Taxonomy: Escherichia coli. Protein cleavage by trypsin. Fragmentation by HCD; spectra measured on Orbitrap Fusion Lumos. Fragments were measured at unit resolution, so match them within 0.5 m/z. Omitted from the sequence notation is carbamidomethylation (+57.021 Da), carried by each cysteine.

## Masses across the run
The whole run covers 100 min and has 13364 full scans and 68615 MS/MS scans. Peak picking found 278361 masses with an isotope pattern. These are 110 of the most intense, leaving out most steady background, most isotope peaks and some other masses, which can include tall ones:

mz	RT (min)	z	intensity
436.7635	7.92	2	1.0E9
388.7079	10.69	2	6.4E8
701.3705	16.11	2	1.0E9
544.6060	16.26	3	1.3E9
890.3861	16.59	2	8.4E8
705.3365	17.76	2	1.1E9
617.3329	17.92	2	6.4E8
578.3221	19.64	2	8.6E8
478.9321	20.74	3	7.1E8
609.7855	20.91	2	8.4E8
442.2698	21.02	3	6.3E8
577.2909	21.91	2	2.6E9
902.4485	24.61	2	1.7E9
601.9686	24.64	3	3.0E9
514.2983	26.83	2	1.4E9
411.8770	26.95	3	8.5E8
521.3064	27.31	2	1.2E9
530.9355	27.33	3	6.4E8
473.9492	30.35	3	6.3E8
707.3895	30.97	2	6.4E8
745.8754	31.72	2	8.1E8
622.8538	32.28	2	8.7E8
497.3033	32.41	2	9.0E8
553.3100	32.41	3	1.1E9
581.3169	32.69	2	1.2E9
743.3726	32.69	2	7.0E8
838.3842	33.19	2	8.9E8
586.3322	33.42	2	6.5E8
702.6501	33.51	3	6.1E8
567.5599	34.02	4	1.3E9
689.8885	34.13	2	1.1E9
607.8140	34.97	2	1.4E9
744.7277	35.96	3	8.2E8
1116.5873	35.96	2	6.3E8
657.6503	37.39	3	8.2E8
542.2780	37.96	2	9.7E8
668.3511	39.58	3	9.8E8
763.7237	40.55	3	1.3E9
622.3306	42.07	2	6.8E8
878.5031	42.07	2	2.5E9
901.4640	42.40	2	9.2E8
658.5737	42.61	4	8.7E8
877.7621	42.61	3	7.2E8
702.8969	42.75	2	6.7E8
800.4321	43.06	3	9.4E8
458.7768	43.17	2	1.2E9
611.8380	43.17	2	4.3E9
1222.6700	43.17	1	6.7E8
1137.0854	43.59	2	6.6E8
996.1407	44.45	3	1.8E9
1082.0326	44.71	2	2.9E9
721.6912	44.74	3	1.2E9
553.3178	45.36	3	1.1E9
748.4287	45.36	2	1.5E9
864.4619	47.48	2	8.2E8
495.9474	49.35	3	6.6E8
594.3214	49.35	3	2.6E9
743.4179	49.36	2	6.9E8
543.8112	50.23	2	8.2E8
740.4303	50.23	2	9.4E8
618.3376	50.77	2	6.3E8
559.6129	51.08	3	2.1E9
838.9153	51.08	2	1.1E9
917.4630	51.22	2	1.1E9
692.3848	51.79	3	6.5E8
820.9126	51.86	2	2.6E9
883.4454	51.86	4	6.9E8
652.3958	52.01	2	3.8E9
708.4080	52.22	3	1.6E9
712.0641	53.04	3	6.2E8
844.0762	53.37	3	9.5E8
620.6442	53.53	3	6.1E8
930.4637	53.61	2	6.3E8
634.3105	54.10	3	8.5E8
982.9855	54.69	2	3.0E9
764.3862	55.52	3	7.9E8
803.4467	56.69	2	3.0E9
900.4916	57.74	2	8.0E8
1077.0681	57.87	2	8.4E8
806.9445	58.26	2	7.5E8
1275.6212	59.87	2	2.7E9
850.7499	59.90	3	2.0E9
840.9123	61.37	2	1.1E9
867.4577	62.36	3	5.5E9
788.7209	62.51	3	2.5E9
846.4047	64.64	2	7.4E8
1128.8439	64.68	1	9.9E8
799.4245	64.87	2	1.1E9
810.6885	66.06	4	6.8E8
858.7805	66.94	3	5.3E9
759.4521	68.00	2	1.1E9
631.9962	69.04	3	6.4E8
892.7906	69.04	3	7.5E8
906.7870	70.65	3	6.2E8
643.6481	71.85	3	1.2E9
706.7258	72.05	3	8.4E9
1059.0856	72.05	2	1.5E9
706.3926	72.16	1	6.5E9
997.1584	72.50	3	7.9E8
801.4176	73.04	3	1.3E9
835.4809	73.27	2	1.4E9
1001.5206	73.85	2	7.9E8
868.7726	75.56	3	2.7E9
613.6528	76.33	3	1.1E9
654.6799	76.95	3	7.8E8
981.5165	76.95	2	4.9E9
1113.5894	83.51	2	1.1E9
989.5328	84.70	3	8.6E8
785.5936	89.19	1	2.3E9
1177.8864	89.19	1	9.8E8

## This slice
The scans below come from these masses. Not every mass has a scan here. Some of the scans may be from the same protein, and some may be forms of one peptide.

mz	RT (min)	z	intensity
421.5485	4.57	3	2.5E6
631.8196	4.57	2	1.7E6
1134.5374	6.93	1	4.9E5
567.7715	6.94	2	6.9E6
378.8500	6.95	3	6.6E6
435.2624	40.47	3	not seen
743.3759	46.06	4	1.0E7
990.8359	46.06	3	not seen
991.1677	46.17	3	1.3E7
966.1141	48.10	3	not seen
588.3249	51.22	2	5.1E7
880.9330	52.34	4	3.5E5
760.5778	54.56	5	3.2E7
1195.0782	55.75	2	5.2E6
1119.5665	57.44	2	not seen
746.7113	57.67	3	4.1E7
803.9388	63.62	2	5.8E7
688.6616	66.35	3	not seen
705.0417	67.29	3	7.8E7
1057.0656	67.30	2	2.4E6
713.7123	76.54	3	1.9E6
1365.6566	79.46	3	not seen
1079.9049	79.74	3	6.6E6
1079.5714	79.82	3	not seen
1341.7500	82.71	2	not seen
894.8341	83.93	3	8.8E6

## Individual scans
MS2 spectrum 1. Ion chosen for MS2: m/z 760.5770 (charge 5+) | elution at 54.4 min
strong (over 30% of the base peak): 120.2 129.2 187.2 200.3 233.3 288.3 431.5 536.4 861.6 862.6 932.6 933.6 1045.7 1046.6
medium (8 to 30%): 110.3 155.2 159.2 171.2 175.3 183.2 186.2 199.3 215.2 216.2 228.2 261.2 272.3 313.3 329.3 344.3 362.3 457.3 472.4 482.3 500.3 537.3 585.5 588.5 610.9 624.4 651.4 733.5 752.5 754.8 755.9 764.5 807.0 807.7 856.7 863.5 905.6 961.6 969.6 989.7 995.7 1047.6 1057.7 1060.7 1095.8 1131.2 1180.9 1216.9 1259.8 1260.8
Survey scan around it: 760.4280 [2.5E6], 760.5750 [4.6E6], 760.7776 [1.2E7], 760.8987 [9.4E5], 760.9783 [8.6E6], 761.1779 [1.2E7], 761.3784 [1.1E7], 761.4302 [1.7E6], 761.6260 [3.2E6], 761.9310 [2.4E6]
Explained peaks:
y1: 175.3
y2: 272.3
y4: 536.4
y5: 651.4
y6: 764.5
y7: 861.6
y7^2+: 431.5
y9: 1046.6
y13^2+: 807.0
y20^2+: 1095.8
y21^2+: 1131.2
y21^3+: 754.8
y22^2+: 1180.9
b5-NH3: 500.3
y3^2+ or b2-H2O: 187.2
imm. H: 110.3
imm. F: 120.2
imm. W: 159.2
y4 13C: 537.3
y7 13C: 862.6
y9 13C: 1047.6
Peptide: FGPTNIWDTAAGHAVAAAAGAHVHDWQGKPLDYTPR
Chance of being right: 90%

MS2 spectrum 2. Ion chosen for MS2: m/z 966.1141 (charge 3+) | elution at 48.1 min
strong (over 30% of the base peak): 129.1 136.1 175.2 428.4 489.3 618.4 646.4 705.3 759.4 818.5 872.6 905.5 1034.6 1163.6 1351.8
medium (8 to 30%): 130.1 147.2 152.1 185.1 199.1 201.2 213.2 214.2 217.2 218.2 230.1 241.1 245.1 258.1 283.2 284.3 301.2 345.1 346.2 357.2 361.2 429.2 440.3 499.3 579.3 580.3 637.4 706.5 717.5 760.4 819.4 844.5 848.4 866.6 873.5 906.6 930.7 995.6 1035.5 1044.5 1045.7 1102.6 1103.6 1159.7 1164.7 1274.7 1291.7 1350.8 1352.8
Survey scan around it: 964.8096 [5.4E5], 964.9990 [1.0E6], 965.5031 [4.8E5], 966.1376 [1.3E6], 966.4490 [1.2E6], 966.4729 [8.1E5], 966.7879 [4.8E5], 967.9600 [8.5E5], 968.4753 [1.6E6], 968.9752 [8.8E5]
Explained peaks:
y1: 175.2
y2: 361.2
y3: 489.3
y4: 618.4
y5: 705.3
y6: 818.5
y7: 905.5
y8: 1034.6
y9: 1163.6
y10: 1291.7
b6: 759.4
b7: 872.6
b9: 1044.5
b10: 1159.7
b10^2+: 580.3
b4-H2O: 499.3
a1: 129.1
a7: 844.5
b5 or y10^2+: 646.4
y5 13C: 706.5
b6 13C: 760.4
y6 13C: 819.4
b7 13C: 873.5
y7 13C: 906.6
y8 13C: 1035.5
b9 13C: 1045.7
y9 13C: 1164.7
Peptide: RVFNELIGDDESETQEESLSEQWR
Chance of being right: 99%

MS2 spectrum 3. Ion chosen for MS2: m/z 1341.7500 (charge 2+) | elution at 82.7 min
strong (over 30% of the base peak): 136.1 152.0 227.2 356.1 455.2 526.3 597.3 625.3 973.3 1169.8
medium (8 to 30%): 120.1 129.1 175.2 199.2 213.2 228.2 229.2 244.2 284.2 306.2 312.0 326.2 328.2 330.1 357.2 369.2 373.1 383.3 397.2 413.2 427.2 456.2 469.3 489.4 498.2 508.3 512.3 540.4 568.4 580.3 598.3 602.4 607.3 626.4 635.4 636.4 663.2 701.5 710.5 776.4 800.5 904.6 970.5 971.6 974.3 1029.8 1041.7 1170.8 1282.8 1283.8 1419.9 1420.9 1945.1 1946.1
Explained peaks:
y1: 175.2
y5: 489.4
y6: 602.4
y7: 701.5
y8: 800.5
y10: 970.5
y11: 1041.7
y12: 1169.8
y13: 1282.8
y14: 1419.9
y19: 1945.1
y19^2+: 973.3
y20^2+: 1029.8
b4: 397.2
b5: 526.3
b6: 625.3
b5-H2O: 508.3
b6-H2O: 607.3
a4: 369.2
a5: 498.2
a6: 597.3
y14^2+ or a7: 710.5
b6 13C: 626.4
y10 13C: 971.6
y12 13C: 1170.8
y13 13C: 1283.8
y14 13C: 1420.9
y19 13C: 1946.1
Peptide: GLPEEVIPDLAEHLQAGIVVLGTVGR
Chance of being right: 99%

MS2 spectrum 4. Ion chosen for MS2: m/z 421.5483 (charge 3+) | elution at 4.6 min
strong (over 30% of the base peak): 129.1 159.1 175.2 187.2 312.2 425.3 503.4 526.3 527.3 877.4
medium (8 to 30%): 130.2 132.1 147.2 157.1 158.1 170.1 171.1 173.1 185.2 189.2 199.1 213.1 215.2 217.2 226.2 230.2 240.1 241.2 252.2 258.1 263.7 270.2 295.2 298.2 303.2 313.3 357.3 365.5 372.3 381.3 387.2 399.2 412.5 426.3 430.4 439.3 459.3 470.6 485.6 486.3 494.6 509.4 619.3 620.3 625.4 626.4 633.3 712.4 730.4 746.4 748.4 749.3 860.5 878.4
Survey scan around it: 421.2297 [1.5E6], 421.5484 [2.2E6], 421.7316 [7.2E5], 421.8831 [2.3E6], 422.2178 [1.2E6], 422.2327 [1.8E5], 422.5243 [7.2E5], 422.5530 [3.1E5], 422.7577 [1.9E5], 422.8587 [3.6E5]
Explained peaks:
y1: 147.2
y2: 303.2
y4: 459.3
y5: 619.3
y6: 748.4
y7: 877.4
y7^2+: 439.3
y8^2+: 503.4
b2: 258.1
y1-H2O: 129.1
b2-H2O: 240.1
a2 or y4^2+: 230.2
imm. W: 159.1
y7 13C: 878.4
Peptide: AWKEECGVRK
Chance of being right: 99%

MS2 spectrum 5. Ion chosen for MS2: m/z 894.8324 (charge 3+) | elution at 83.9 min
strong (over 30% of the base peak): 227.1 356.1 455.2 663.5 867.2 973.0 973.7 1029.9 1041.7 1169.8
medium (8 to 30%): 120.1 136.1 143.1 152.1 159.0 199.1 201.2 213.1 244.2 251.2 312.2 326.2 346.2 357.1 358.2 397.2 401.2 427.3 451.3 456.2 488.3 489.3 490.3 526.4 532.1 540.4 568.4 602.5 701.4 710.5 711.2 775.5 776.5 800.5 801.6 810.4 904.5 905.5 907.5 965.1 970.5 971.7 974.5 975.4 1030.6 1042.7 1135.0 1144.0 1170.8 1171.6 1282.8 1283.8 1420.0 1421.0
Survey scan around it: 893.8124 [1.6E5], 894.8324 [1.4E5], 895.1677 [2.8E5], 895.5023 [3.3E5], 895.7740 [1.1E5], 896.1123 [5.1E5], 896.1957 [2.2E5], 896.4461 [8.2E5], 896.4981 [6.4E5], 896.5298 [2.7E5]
The same neutral mass as scan 3, at another charge. The peaks in common include scan 3's y8, y10, y11, y12, y13, y14, y19^2+ and y20^2+.
Explained peaks:
y5: 489.3
y6: 602.5
y7: 701.4
y8: 800.5
y10: 970.5
y11: 1041.7
y12: 1169.8
y13: 1282.8
y14: 1420.0
y16^2+: 810.4
y17^2+: 867.2
y19^2+: 973.0
y20^2+: 1029.9
y22^2+: 1144.0
b4: 397.2
b5: 526.4
a2: 143.1
y14^2+ or a7: 710.5
y8 13C: 801.6
y10 13C: 971.7
y11 13C: 1042.7
y12 13C: 1170.8
y13 13C: 1283.8
Peptide: GLPEEVIPDLAEHLQAGIVVLGTVGR
Chance of being right: 99%

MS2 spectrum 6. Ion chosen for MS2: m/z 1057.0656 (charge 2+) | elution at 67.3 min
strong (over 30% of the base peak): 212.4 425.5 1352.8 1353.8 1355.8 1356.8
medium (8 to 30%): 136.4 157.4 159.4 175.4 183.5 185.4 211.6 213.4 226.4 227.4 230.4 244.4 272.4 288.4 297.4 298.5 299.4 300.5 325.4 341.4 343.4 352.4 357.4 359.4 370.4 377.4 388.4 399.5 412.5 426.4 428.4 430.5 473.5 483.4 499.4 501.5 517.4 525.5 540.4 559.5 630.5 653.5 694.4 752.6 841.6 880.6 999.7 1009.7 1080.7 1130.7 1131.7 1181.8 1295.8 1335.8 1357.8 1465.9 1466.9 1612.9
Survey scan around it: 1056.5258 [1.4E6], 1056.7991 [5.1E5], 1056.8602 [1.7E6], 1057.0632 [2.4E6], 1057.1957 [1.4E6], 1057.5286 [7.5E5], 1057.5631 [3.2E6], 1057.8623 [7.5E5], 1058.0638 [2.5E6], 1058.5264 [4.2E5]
Explained peaks:
y2: 288.4
y3: 425.5
y4: 540.4
y5: 653.5
y6: 752.6
y7: 880.6
y8: 1009.7
y9: 1080.7
y10: 1181.8
y11: 1295.8
y12: 1352.8
y13: 1465.9
y14: 1612.9
b4: 359.4
b5: 430.5
b6: 501.5
y12-NH3: 1335.8
b6-H2O: 483.4
b7-H2O: 630.5
a3: 244.4
a6: 473.5
y3 13C: 426.4
y12 13C: 1353.8
y13 13C: 1466.9
Peptide: TGISAAFLGNTAEQVIDHLR
Chance of being right: 90%

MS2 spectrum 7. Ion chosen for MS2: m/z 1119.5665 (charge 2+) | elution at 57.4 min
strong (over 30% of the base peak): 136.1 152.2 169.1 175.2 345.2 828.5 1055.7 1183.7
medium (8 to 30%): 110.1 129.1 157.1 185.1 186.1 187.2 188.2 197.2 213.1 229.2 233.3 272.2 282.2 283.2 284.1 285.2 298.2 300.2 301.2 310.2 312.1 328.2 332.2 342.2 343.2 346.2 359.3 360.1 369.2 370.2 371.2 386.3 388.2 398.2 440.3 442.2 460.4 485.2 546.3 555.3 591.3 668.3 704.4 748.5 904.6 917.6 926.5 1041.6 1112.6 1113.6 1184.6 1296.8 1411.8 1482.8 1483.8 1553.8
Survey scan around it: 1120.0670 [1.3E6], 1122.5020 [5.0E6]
Explained peaks:
y1: 175.2
y3: 345.2
y4: 460.4
y5: 591.3
y6: 704.4
y8: 904.6
y9: 1041.6
y10: 1112.6
y11: 1183.7
y12: 1296.8
y13: 1411.8
y14: 1482.8
y15: 1553.8
b2: 187.2
b3: 301.2
b4: 388.2
b5: 485.2
b11: 1055.7
y3-NH3: 328.2
y4-H2O: 442.2
b2-H2O: 169.1
b3-NH3: 284.1
b4-H2O: 370.2
b7-NH3: 668.3
imm. H: 110.1
y10 13C: 1113.6
y11 13C: 1184.6
y14 13C: 1483.8
Peptide: ADNSPVTAADIAAHTVIMDGLR
Chance of being right: 99%

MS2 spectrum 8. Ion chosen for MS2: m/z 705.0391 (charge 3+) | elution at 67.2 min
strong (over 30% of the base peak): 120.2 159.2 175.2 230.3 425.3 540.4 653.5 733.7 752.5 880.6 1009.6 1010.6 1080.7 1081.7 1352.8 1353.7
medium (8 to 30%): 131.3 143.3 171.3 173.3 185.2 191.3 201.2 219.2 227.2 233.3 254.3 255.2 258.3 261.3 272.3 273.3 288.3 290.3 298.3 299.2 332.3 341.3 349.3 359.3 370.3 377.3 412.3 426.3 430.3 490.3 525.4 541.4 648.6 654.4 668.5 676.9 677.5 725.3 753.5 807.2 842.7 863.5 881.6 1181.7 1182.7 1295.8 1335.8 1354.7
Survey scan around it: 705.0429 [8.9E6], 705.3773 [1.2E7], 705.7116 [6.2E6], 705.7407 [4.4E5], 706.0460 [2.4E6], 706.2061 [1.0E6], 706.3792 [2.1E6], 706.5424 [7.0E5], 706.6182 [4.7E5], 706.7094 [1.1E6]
Same neutral mass as scan 6, in a different charge state and at about the same time. Shared peaks include scan 6's y5, y6, y7, y8, y9, y10, y11 and y12.
Explained peaks:
y1: 175.2
y2: 288.3
y3: 425.3
y4: 540.4
y5: 653.5
y6: 752.5
y7: 880.6
y8: 1009.6
y9: 1080.7
y10: 1181.7
y11: 1295.8
y11^2+: 648.6
y12: 1352.8
y12^2+: 676.9
y13^2+: 733.7
y14^2+: 807.2
y15^2+: 842.7
b2: 159.2
b3: 272.3
b4: 359.3
b5: 430.3
y7-NH3: 863.5
y12-NH3: 1335.8
b3-H2O: 254.3
b4-H2O: 341.3
b5-H2O: 412.3
imm. F: 120.2
y3 13C: 426.3
y4 13C: 541.4
y5 13C: 654.4
y6 13C: 753.5
y7 13C: 881.6
y8 13C: 1010.6
y9 13C: 1081.7
y10 13C: 1182.7
y12 13C: 1353.7
Peptide: TGISAAFLGNTAEQVIDHLR
Chance of being right: 99%

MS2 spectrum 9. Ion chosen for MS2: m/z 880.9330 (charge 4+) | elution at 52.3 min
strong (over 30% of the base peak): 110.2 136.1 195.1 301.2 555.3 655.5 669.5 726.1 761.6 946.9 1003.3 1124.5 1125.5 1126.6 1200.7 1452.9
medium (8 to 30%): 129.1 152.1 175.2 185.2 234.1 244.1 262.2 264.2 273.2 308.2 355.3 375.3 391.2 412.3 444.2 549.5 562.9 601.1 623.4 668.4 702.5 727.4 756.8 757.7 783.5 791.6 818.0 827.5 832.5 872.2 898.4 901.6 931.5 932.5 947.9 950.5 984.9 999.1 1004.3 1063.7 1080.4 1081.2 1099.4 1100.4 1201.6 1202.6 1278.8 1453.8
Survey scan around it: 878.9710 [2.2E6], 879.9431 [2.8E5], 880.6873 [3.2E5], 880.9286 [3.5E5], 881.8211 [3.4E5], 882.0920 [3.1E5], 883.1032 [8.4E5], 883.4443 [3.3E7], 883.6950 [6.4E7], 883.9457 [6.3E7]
Explained peaks:
y1: 175.2
y3: 375.3
y5: 623.4
y6: 783.5
y7: 898.4
y9: 1124.5
y9^2+: 562.9
b8: 950.5
b9: 1063.7
b10: 1200.7
b10^2+: 601.1
b12^2+: 726.1
b13^2+: 761.6
b14^2+: 818.0
b16^2+: 946.9
b17^2+: 1003.3
b19^2+: 1080.4
a3: 308.2
b11^2+ or b17^3+: 669.5
imm. H: 110.2
imm. Y: 136.1
y9 13C: 1125.5
b10 13C: 1201.6
Peptide: AYTTLRDELHHLALQELPGHVPEDCFTAER selected as M+2
Chance of being right: 70%
Could also be: AYTTLRDELHHLALQ[Deamidated]ELPGHVPEDCFTAER selected as M+1, probability 30%
The extra dalton could be deamidation or an isotope peak.

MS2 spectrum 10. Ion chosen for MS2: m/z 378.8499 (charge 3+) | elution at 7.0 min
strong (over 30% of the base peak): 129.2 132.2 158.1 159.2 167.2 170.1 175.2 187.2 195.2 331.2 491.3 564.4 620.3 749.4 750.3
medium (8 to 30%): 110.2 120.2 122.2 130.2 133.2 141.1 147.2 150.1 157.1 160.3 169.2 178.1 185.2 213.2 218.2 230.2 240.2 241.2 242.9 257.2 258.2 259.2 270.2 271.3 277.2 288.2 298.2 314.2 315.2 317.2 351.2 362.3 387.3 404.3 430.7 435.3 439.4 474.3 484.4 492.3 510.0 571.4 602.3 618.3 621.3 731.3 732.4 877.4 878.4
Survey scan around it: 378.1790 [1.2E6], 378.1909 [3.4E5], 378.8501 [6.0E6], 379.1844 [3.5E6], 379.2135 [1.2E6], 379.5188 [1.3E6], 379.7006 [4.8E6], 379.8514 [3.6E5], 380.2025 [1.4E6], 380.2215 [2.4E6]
Against scan 4, the neutral mass is about 128.10 Da lighter. Shifted by that mass: that scan's y2 to 175.2 (y1 here), y4 to 331.2 (y3 here), y5 to 491.3 (y4 here), y6 to 620.3 (y5 here), y7 to 749.4 (y6 here).
Explained peaks:
y1: 175.2
y3: 331.2
y4: 491.3
y5: 620.3
y6: 749.4
y7: 877.4
y7^2+: 439.4
y1-H2O: 157.1
y1-NH3: 158.1
y2-NH3: 257.2
y4-NH3: 474.3
b2-H2O: 240.2
a2: 230.2
imm. W: 159.2
y4 13C: 492.3
y5 13C: 621.3
y6 13C: 750.3
y7 13C: 878.4
Peptide: AWKEECGVR
Chance of being right: 99%

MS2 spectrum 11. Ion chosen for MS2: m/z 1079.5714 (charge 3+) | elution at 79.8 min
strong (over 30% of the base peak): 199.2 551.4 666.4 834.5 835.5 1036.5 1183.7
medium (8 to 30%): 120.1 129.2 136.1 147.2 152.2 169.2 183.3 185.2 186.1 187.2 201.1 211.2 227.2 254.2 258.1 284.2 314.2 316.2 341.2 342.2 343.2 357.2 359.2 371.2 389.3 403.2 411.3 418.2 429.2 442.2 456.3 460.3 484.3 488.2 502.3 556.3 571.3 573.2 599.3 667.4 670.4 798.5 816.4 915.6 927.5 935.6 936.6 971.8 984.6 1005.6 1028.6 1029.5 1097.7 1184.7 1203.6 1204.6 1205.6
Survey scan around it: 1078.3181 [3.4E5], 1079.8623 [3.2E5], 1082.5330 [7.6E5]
Explained peaks:
y1: 147.2
y5: 551.4
y6: 666.4
y8: 834.5
y9: 935.6
y10: 1036.5
y11: 1183.7
b2: 227.2
b3: 342.2
b4: 429.2
b6: 599.3
b8: 798.5
b9: 927.5
b10: 984.6
b11: 1097.7
y1-H2O: 129.2
y8-H2O: 816.4
b4-H2O: 411.3
a2: 199.2
a3: 314.2
imm. F: 120.1
y6 13C: 667.4
y8 13C: 835.5
y11 13C: 1184.7
Peptide: LLDSLGKAEGILGTIAGDDTIFTTPAN[Deamidated]GFTVK
Chance of being right: 90%

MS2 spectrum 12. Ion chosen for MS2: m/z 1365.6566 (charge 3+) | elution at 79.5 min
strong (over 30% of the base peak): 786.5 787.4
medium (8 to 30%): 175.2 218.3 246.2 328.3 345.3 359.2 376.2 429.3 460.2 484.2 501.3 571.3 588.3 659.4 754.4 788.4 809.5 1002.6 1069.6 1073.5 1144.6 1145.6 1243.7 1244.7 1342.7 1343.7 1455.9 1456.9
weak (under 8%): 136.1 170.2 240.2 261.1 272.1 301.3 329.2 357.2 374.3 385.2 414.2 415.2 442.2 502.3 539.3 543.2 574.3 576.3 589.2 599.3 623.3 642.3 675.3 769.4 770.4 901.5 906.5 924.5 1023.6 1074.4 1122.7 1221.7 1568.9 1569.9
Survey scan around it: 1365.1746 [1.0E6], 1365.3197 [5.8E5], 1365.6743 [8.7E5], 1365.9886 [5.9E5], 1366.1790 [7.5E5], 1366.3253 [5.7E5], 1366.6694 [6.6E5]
Explained peaks:
y2: 261.1
y3: 374.3
y5: 576.3
y8: 906.5
y9: 1069.6
b5: 442.2
y3-NH3: 357.2
b3-H2O: 240.2
b6-NH3: 539.3
a5: 414.2
y6-H2O or a7: 659.4
imm. Y: 136.1
Peptide: GSIIANMLQEHDNPFTLYPYDTNYLIYTQTSDLNK selected as M+2
Chance of being right: 20%
Could also be: GSIIAN[Deamidated]MLQEHDNPFTLYPYDTNYLIYTQTSDLNK selected as M+1, probability 15%; GSIIANMLQEHDN[Deamidated]PFTLYPYDTNYLIYTQTSDLNK selected as M+1, probability 15%
The extra dalton could be deamidation or an isotope peak.

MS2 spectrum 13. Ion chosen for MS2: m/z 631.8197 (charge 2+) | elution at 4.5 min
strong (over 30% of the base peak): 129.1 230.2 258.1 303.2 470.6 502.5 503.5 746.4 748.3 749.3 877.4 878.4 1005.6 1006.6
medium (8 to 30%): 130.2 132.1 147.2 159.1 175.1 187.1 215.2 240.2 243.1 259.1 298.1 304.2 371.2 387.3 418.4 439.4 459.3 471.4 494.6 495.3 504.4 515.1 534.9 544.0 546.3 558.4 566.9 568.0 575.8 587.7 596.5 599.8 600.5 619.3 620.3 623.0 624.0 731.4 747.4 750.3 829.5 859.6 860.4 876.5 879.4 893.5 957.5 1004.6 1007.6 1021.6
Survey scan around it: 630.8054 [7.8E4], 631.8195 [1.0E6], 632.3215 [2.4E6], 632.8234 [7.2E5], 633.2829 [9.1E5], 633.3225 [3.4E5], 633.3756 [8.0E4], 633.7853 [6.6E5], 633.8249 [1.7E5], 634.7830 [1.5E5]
Same neutral mass as scan 4, in a different charge state and at about the same time. The peaks in common include that scan's y1, y2, y4, y5, y6, y7, y7^2+ and y8^2+.
Explained peaks:
y1: 147.2
y2: 303.2
y4: 459.3
y5: 619.3
y6: 748.3
y7: 877.4
y7^2+: 439.4
y8: 1005.6
y8^2+: 503.5
y9^2+: 596.5
b2: 258.1
b4: 515.1
y1-H2O: 129.1
y6-NH3: 731.4
a2: 230.2
p-H2O^2+: 623.0
imm. W: 159.1
y7 13C: 878.4
y8 13C: 1006.6
Peptide: AWKEECGVRK
Chance of being right: 99%

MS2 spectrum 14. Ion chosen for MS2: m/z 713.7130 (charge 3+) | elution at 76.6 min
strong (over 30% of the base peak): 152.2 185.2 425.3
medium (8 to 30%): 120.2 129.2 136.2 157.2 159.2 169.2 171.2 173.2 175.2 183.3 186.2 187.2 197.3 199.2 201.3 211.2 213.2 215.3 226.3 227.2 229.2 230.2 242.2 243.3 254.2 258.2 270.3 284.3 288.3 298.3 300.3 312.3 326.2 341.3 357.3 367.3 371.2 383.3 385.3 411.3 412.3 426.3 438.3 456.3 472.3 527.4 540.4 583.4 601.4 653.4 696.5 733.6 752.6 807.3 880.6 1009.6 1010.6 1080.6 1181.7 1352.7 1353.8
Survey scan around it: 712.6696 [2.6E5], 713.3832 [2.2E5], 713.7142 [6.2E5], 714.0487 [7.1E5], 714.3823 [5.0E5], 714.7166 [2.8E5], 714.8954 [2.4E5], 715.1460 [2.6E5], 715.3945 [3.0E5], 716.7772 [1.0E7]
Compared with scan 6, this peptide measures about 26.00 Da heavier. Shared peaks include that scan's y4, y5, y6, y7, y8, y9, y10 and y12. Moved by the same mass: that scan's b4 to 385.3, b5 to 456.3, b6 to 527.4.
Explained peaks:
y1: 175.2
y2: 288.3
y3: 425.3
y3^2+: 213.2
y4: 540.4
y5: 653.4
y6: 752.6
y7: 880.6
y8: 1009.6
y9: 1080.6
y10: 1181.7
y12: 1352.7
y13^2+: 733.6
y14^2+: 807.3
b2: 185.2
b3: 298.3
b4: 385.3
b5: 456.3
b6: 527.4
b4-H2O: 367.3
b5-H2O: 438.3
a4: 357.3
a2 or y1-H2O: 157.2
a3 or y2-H2O: 270.3
imm. F: 120.2
y8 13C: 1010.6
y12 13C: 1353.8
Peptide: [Delta:H(2)C(2)]-TGISAAFLGNTAEQVIDHLR
Chance of being right: 90%

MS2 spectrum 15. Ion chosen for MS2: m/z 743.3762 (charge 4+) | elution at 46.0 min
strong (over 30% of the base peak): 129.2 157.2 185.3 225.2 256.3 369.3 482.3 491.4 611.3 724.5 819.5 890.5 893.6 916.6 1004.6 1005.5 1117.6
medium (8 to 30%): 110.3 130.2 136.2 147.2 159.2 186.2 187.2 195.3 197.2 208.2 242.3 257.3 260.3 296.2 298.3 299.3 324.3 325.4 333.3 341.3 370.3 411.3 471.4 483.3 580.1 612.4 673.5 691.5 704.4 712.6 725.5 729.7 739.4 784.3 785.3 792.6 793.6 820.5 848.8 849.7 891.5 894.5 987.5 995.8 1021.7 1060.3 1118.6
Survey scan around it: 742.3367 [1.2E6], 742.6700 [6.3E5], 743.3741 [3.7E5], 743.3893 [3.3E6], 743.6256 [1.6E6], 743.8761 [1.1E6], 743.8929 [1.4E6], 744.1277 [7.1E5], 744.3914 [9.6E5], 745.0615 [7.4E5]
Explained peaks:
y1: 147.2
y2: 260.3
y5: 491.4
y7: 691.5
y8: 792.6
y9: 893.6
y10: 1021.7
y11^2+: 580.1
y14^2+: 729.7
y18^2+: 995.8
y19^2+: 1060.3
y25^3+: 916.6
b2: 225.2
b3: 296.2
b4: 411.3
b5: 482.3
b6: 611.3
b7: 724.5
y1-H2O: 129.2
y2-H2O: 242.3
a2: 197.2
imm. H: 110.3
imm. Y: 136.2
b6 13C: 612.4
b7 13C: 725.5
y9 13C: 894.5
Peptide: SHADAELKEYLQQLGEHQTTSIGSSLK
Chance of being right: 99%

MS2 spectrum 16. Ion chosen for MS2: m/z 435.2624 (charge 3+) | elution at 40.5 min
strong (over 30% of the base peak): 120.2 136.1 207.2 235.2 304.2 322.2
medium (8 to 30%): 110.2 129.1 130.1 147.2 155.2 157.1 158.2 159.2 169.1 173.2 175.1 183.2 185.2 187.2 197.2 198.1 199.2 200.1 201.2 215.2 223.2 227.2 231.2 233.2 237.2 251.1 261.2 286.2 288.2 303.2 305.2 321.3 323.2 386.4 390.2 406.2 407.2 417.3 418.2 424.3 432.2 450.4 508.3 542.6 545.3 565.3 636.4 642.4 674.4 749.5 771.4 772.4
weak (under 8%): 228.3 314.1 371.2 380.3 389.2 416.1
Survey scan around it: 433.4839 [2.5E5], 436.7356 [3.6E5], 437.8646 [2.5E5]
Explained peaks:
y1: 147.2
y2: 303.2
y3: 450.4
y4: 565.3
y5: 636.4
y6: 749.5
y8^3+: 322.2
y1-H2O: 129.1
b4-H2O: 424.3
a2: 200.1
y3-H2O or y7^2+: 432.2
imm. F: 120.2
Peptide: QVLTLIADFRK
Chance of being right: 90%

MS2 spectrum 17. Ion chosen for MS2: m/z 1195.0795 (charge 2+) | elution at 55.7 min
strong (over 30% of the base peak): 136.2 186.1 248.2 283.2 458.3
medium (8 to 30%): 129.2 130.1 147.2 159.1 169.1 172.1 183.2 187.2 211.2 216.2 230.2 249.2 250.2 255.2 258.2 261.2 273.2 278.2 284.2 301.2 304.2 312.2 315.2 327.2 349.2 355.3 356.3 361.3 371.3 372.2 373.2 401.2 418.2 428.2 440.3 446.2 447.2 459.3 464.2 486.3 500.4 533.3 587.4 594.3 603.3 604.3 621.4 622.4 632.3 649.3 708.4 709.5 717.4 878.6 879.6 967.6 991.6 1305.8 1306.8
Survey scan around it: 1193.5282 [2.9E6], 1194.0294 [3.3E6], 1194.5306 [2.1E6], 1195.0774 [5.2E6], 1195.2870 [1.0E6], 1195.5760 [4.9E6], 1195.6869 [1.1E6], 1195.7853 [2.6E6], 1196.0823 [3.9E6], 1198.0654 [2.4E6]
Explained peaks:
y1: 147.2
y2: 248.2
y3: 361.3
y4: 458.3
y5: 621.4
y6: 708.4
y8: 878.6
y9: 991.6
y13: 1305.8
b2: 186.1
b3: 349.2
b5: 649.3
y1-H2O: 129.2
y2-H2O: 230.2
y4-H2O: 440.3
b2-NH3: 169.1
b4-NH3: 446.2
b5-NH3: 632.3
imm. Y: 136.2
imm. W: 159.1
y4 13C: 459.3
y5 13C: 622.4
y6 13C: 709.5
y8 13C: 879.6
y13 13C: 1306.8
Peptide: GQYNWNTGYGGAELGLSYPITK
Chance of being right: 99%

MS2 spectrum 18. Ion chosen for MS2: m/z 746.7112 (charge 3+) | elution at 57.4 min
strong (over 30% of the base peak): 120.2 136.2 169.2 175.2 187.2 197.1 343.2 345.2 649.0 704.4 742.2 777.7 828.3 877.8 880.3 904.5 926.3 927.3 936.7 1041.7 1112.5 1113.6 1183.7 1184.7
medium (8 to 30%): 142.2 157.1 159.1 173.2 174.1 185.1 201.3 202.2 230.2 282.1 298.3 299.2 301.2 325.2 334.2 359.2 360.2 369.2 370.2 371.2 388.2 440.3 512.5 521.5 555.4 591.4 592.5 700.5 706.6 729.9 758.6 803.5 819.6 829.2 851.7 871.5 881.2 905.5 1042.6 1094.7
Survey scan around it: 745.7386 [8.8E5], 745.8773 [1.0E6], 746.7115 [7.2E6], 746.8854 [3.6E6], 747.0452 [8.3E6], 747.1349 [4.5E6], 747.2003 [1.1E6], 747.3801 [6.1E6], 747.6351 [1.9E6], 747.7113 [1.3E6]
The same neutral mass as scan 7, in a different charge state and at about the same time. The peaks in common include that scan's y1, y3, y5, y6, y8, y9, y10 and y11.
Explained peaks:
y1: 175.2
y3: 345.2
y3^2+: 173.2
y5: 591.4
y6: 704.4
y7: 803.5
y8: 904.5
y9: 1041.7
y9^2+: 521.5
y10: 1112.5
y11: 1183.7
y11^2+: 592.5
y12^2+: 649.0
y13^2+: 706.6
y14^2+: 742.2
y15^2+: 777.7
y16^2+: 828.3
y17^2+: 877.8
y18^2+: 926.3
b2: 187.2
b3: 301.2
b4: 388.2
y1-H2O: 157.1
a2: 159.1
y8 13C: 905.5
y9 13C: 1042.6
y10 13C: 1113.6
y11 13C: 1184.7
Peptide: ADNSPVTAADIAAHTVIMDGLR
Chance of being right: 99%

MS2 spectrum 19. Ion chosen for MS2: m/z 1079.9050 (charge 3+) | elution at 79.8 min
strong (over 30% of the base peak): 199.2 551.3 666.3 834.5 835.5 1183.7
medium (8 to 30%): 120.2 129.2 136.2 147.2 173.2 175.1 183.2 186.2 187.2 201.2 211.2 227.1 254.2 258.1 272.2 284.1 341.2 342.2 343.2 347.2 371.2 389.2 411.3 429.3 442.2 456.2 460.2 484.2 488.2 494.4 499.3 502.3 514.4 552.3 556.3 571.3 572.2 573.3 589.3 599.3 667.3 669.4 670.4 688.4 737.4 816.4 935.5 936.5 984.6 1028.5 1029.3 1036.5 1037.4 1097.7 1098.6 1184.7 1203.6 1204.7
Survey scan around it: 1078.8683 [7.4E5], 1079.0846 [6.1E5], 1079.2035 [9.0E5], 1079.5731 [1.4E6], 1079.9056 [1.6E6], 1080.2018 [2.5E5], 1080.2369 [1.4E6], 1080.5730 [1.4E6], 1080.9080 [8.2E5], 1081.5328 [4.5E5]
Explained peaks:
y1: 147.2
y3: 347.2
y4: 494.4
y5: 551.3
y6: 666.3
y7: 737.4
y8: 834.5
y9: 935.5
y10: 1036.5
y11: 1183.7
b2: 227.1
b3: 342.2
b4: 429.3
b6: 599.3
b10: 984.6
b11: 1097.7
y1-H2O: 129.2
y8-H2O: 816.4
b4-H2O: 411.3
a2: 199.2
a5: 514.4
imm. F: 120.2
y5 13C: 552.3
y6 13C: 667.3
y8 13C: 835.5
y9 13C: 936.5
y10 13C: 1037.4
b11 13C: 1098.6
y11 13C: 1184.7
Peptide: LLDSLGKAEGILGTIAGDDTIFTTPAN[Deamidated]GFTVK selected as M+1
Chance of being right: 90%

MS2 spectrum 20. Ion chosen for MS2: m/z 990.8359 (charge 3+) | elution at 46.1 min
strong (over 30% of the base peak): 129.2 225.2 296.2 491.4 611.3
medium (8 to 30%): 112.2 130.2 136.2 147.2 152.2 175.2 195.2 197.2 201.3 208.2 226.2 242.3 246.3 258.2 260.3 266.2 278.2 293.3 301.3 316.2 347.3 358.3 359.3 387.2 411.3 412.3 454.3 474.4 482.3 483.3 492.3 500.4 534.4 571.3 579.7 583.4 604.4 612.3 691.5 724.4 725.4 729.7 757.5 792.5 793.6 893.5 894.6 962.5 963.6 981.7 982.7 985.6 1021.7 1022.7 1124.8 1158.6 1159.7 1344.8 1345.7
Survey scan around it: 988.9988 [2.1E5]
The same neutral mass as scan 15, in a different charge state and at about the same time. Recurring here: scan 15's y1, y2, y5, y7, y8, y9, y10 and y14^2+.
Explained peaks:
y1: 147.2
y2: 260.3
y3: 347.3
y5: 491.4
y5^2+: 246.3
y6: 604.4
y7: 691.5
y8: 792.5
y9: 893.5
y10: 1021.7
y11: 1158.6
y13: 1344.8
y14^2+: 729.7
b2: 225.2
b3: 296.2
b4: 411.3
b5: 482.3
b6: 611.3
b7: 724.4
b9: 981.7
b13^2+: 757.5
y1-H2O: 129.2
y5-NH3: 474.4
b3-H2O: 278.2
b9-H2O: 963.6
a2: 197.2
a5: 454.3
imm. Y: 136.2
b4 13C: 412.3
b5 13C: 483.3
y5 13C: 492.3
b6 13C: 612.3
b7 13C: 725.4
y9 13C: 894.6
y10 13C: 1022.7
y11 13C: 1159.7
y13 13C: 1345.7
Peptide: SHADAELKEYLQQLGEHQTTSIGSSLK
Chance of being right: 99%

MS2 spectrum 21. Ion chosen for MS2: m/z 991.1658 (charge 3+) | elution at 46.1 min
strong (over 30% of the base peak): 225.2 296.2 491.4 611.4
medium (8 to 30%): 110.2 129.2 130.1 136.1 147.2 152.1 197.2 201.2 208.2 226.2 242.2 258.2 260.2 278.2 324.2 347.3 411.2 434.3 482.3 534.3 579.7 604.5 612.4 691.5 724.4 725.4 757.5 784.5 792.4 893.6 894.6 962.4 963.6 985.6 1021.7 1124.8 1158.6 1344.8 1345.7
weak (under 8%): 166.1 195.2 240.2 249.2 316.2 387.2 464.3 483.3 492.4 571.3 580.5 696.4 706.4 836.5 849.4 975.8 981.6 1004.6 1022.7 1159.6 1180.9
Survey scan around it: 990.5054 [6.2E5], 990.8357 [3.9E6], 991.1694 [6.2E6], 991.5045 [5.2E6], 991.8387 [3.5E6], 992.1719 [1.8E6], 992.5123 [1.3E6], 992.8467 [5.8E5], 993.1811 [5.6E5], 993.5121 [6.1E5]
Explained peaks:
y1: 147.2
y2: 260.2
y3: 347.3
y4: 434.3
y5: 491.4
y6: 604.5
y7: 691.5
y8: 792.4
y9: 893.6
y10: 1021.7
y11: 1158.6
y13: 1344.8
y21^2+: 1180.9
b2: 225.2
b3: 296.2
b4: 411.2
b5: 482.3
b6: 611.4
b7: 724.4
b9: 981.6
b13^2+: 757.5
b17^2+: 975.8
y1-H2O: 129.2
y10-NH3: 1004.6
b3-H2O: 278.2
b5-H2O: 464.3
b7-H2O: 706.4
b9-H2O: 963.6
a2: 197.2
a7: 696.4
imm. H: 110.2
imm. Y: 136.1
b5 13C: 483.3
y5 13C: 492.4
b6 13C: 612.4
b7 13C: 725.4
y9 13C: 894.6
y10 13C: 1022.7
y11 13C: 1159.6
y13 13C: 1345.7
Peptide: SHADAELKEYLQQLGEHQTTSIGSSLK selected as M+1
Chance of being right: 80%

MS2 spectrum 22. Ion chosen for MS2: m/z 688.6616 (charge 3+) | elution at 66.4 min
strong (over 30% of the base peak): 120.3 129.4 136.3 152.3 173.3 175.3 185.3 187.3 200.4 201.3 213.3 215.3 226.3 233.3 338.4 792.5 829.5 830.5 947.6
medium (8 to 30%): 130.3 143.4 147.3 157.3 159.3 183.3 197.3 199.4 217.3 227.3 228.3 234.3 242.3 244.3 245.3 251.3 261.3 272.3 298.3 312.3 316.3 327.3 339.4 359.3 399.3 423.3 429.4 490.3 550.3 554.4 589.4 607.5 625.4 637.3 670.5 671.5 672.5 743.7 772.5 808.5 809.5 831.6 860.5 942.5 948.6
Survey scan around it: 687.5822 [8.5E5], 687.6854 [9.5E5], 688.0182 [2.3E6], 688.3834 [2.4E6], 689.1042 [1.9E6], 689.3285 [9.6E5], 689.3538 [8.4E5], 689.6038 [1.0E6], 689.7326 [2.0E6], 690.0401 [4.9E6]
Explained peaks:
y1: 175.3
y2: 338.4
y4: 554.4
y5: 625.4
y6: 772.5
y7: 829.5
y8: 942.5
y14^2+: 860.5
b5: 637.3
y1-H2O: 157.3
y5-H2O: 607.5
b3-H2O: 327.3
b4-H2O: 490.3
imm. F: 120.3
imm. Y: 136.3
Peptide: ETNYEPQLFLGFATDYR
Chance of being right: 99%

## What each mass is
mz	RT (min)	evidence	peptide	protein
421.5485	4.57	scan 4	AWKEECGVRK	cysQ
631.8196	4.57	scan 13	AWKEECGVRK	cysQ
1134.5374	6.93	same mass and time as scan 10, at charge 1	AWKEECGVR	cysQ
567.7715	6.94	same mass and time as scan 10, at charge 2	AWKEECGVR	cysQ
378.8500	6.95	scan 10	AWKEECGVR	cysQ
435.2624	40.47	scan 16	QVLTLIADFRK	-
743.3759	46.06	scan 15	SHADAELKEYLQQLGEHQTTSIGSSLK	cysQ
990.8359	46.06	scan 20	SHADAELKEYLQQLGEHQTTSIGSSLK	cysQ
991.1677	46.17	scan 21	SHADAELKEYLQQLGEHQTTSIGSSLK selected as M+1 (uncertain)	cysQ, if the peptide is right
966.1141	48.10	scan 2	RVFNELIGDDESETQEESLSEQWR	glnE
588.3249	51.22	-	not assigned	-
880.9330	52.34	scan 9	AYTTLRDELHHLALQELPGHVPEDCFTAER selected as M+2 (uncertain)	glnE
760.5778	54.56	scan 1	FGPTNIWDTAAGHAVAAAAGAHVHDWQGKPLDYTPR	cysQ
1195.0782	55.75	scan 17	GQYNWNTGYGGAELGLSYPITK	pldA
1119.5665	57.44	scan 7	ADNSPVTAADIAAHTVIMDGLR	cysQ
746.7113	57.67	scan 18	ADNSPVTAADIAAHTVIMDGLR	cysQ
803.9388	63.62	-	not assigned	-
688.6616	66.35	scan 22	ETNYEPQLFLGFATDYR	pldA
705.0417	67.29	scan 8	TGISAAFLGNTAEQVIDHLR	uspE
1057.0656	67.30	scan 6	TGISAAFLGNTAEQVIDHLR	uspE
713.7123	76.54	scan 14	[Delta:H(2)C(2)]-TGISAAFLGNTAEQVIDHLR	uspE
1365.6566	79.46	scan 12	GSIIANMLQEHDNPFTLYPYDTNYLIYTQTSDLNK selected as M+2 (only a guess)	pldA, if the peptide is right
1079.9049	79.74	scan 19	LLDSLGKAEGILGTIAGDDTIFTTPAN[Deamidated]GFTVK selected as M+1	argR
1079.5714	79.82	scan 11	LLDSLGKAEGILGTIAGDDTIFTTPAN[Deamidated]GFTVK	argR
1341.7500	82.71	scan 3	GLPEEVIPDLAEHLQAGIVVLGTVGR	uspE
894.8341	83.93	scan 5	GLPEEVIPDLAEHLQAGIVVLGTVGR	uspE

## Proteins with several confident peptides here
- Scans 1, 4, 7, 10, 13, 15, 18 and 20: 5 peptides of 3'(2'),5'-bisphosphate nucleotidase CysQ (cysQ, P22255). These scans cover residues 32-53, 131-140, 157-183 and 198-233 of its 246 residues. Scan 21 may belong here too.
- Scans 2 and 9: 2 peptides of Bifunctional glutamine synthetase adenylyltransferase/adenylyl-removing enzyme (glnE, Q8XBM3). These scans cover residues 430-453 and 903-932 of its 946 residues.
- Scans 3, 5, 6, 8 and 14: 2 peptides of Universal stress protein E (uspE, P0AAC2). These scans cover residues 248-293 of its 316 residues.
- Scans 17 and 22: 2 peptides of Phospholipase A1 (pldA, P0A922). These scans cover residues 131-147 and 232-253 of its 289 residues. Scan 12 may belong here too.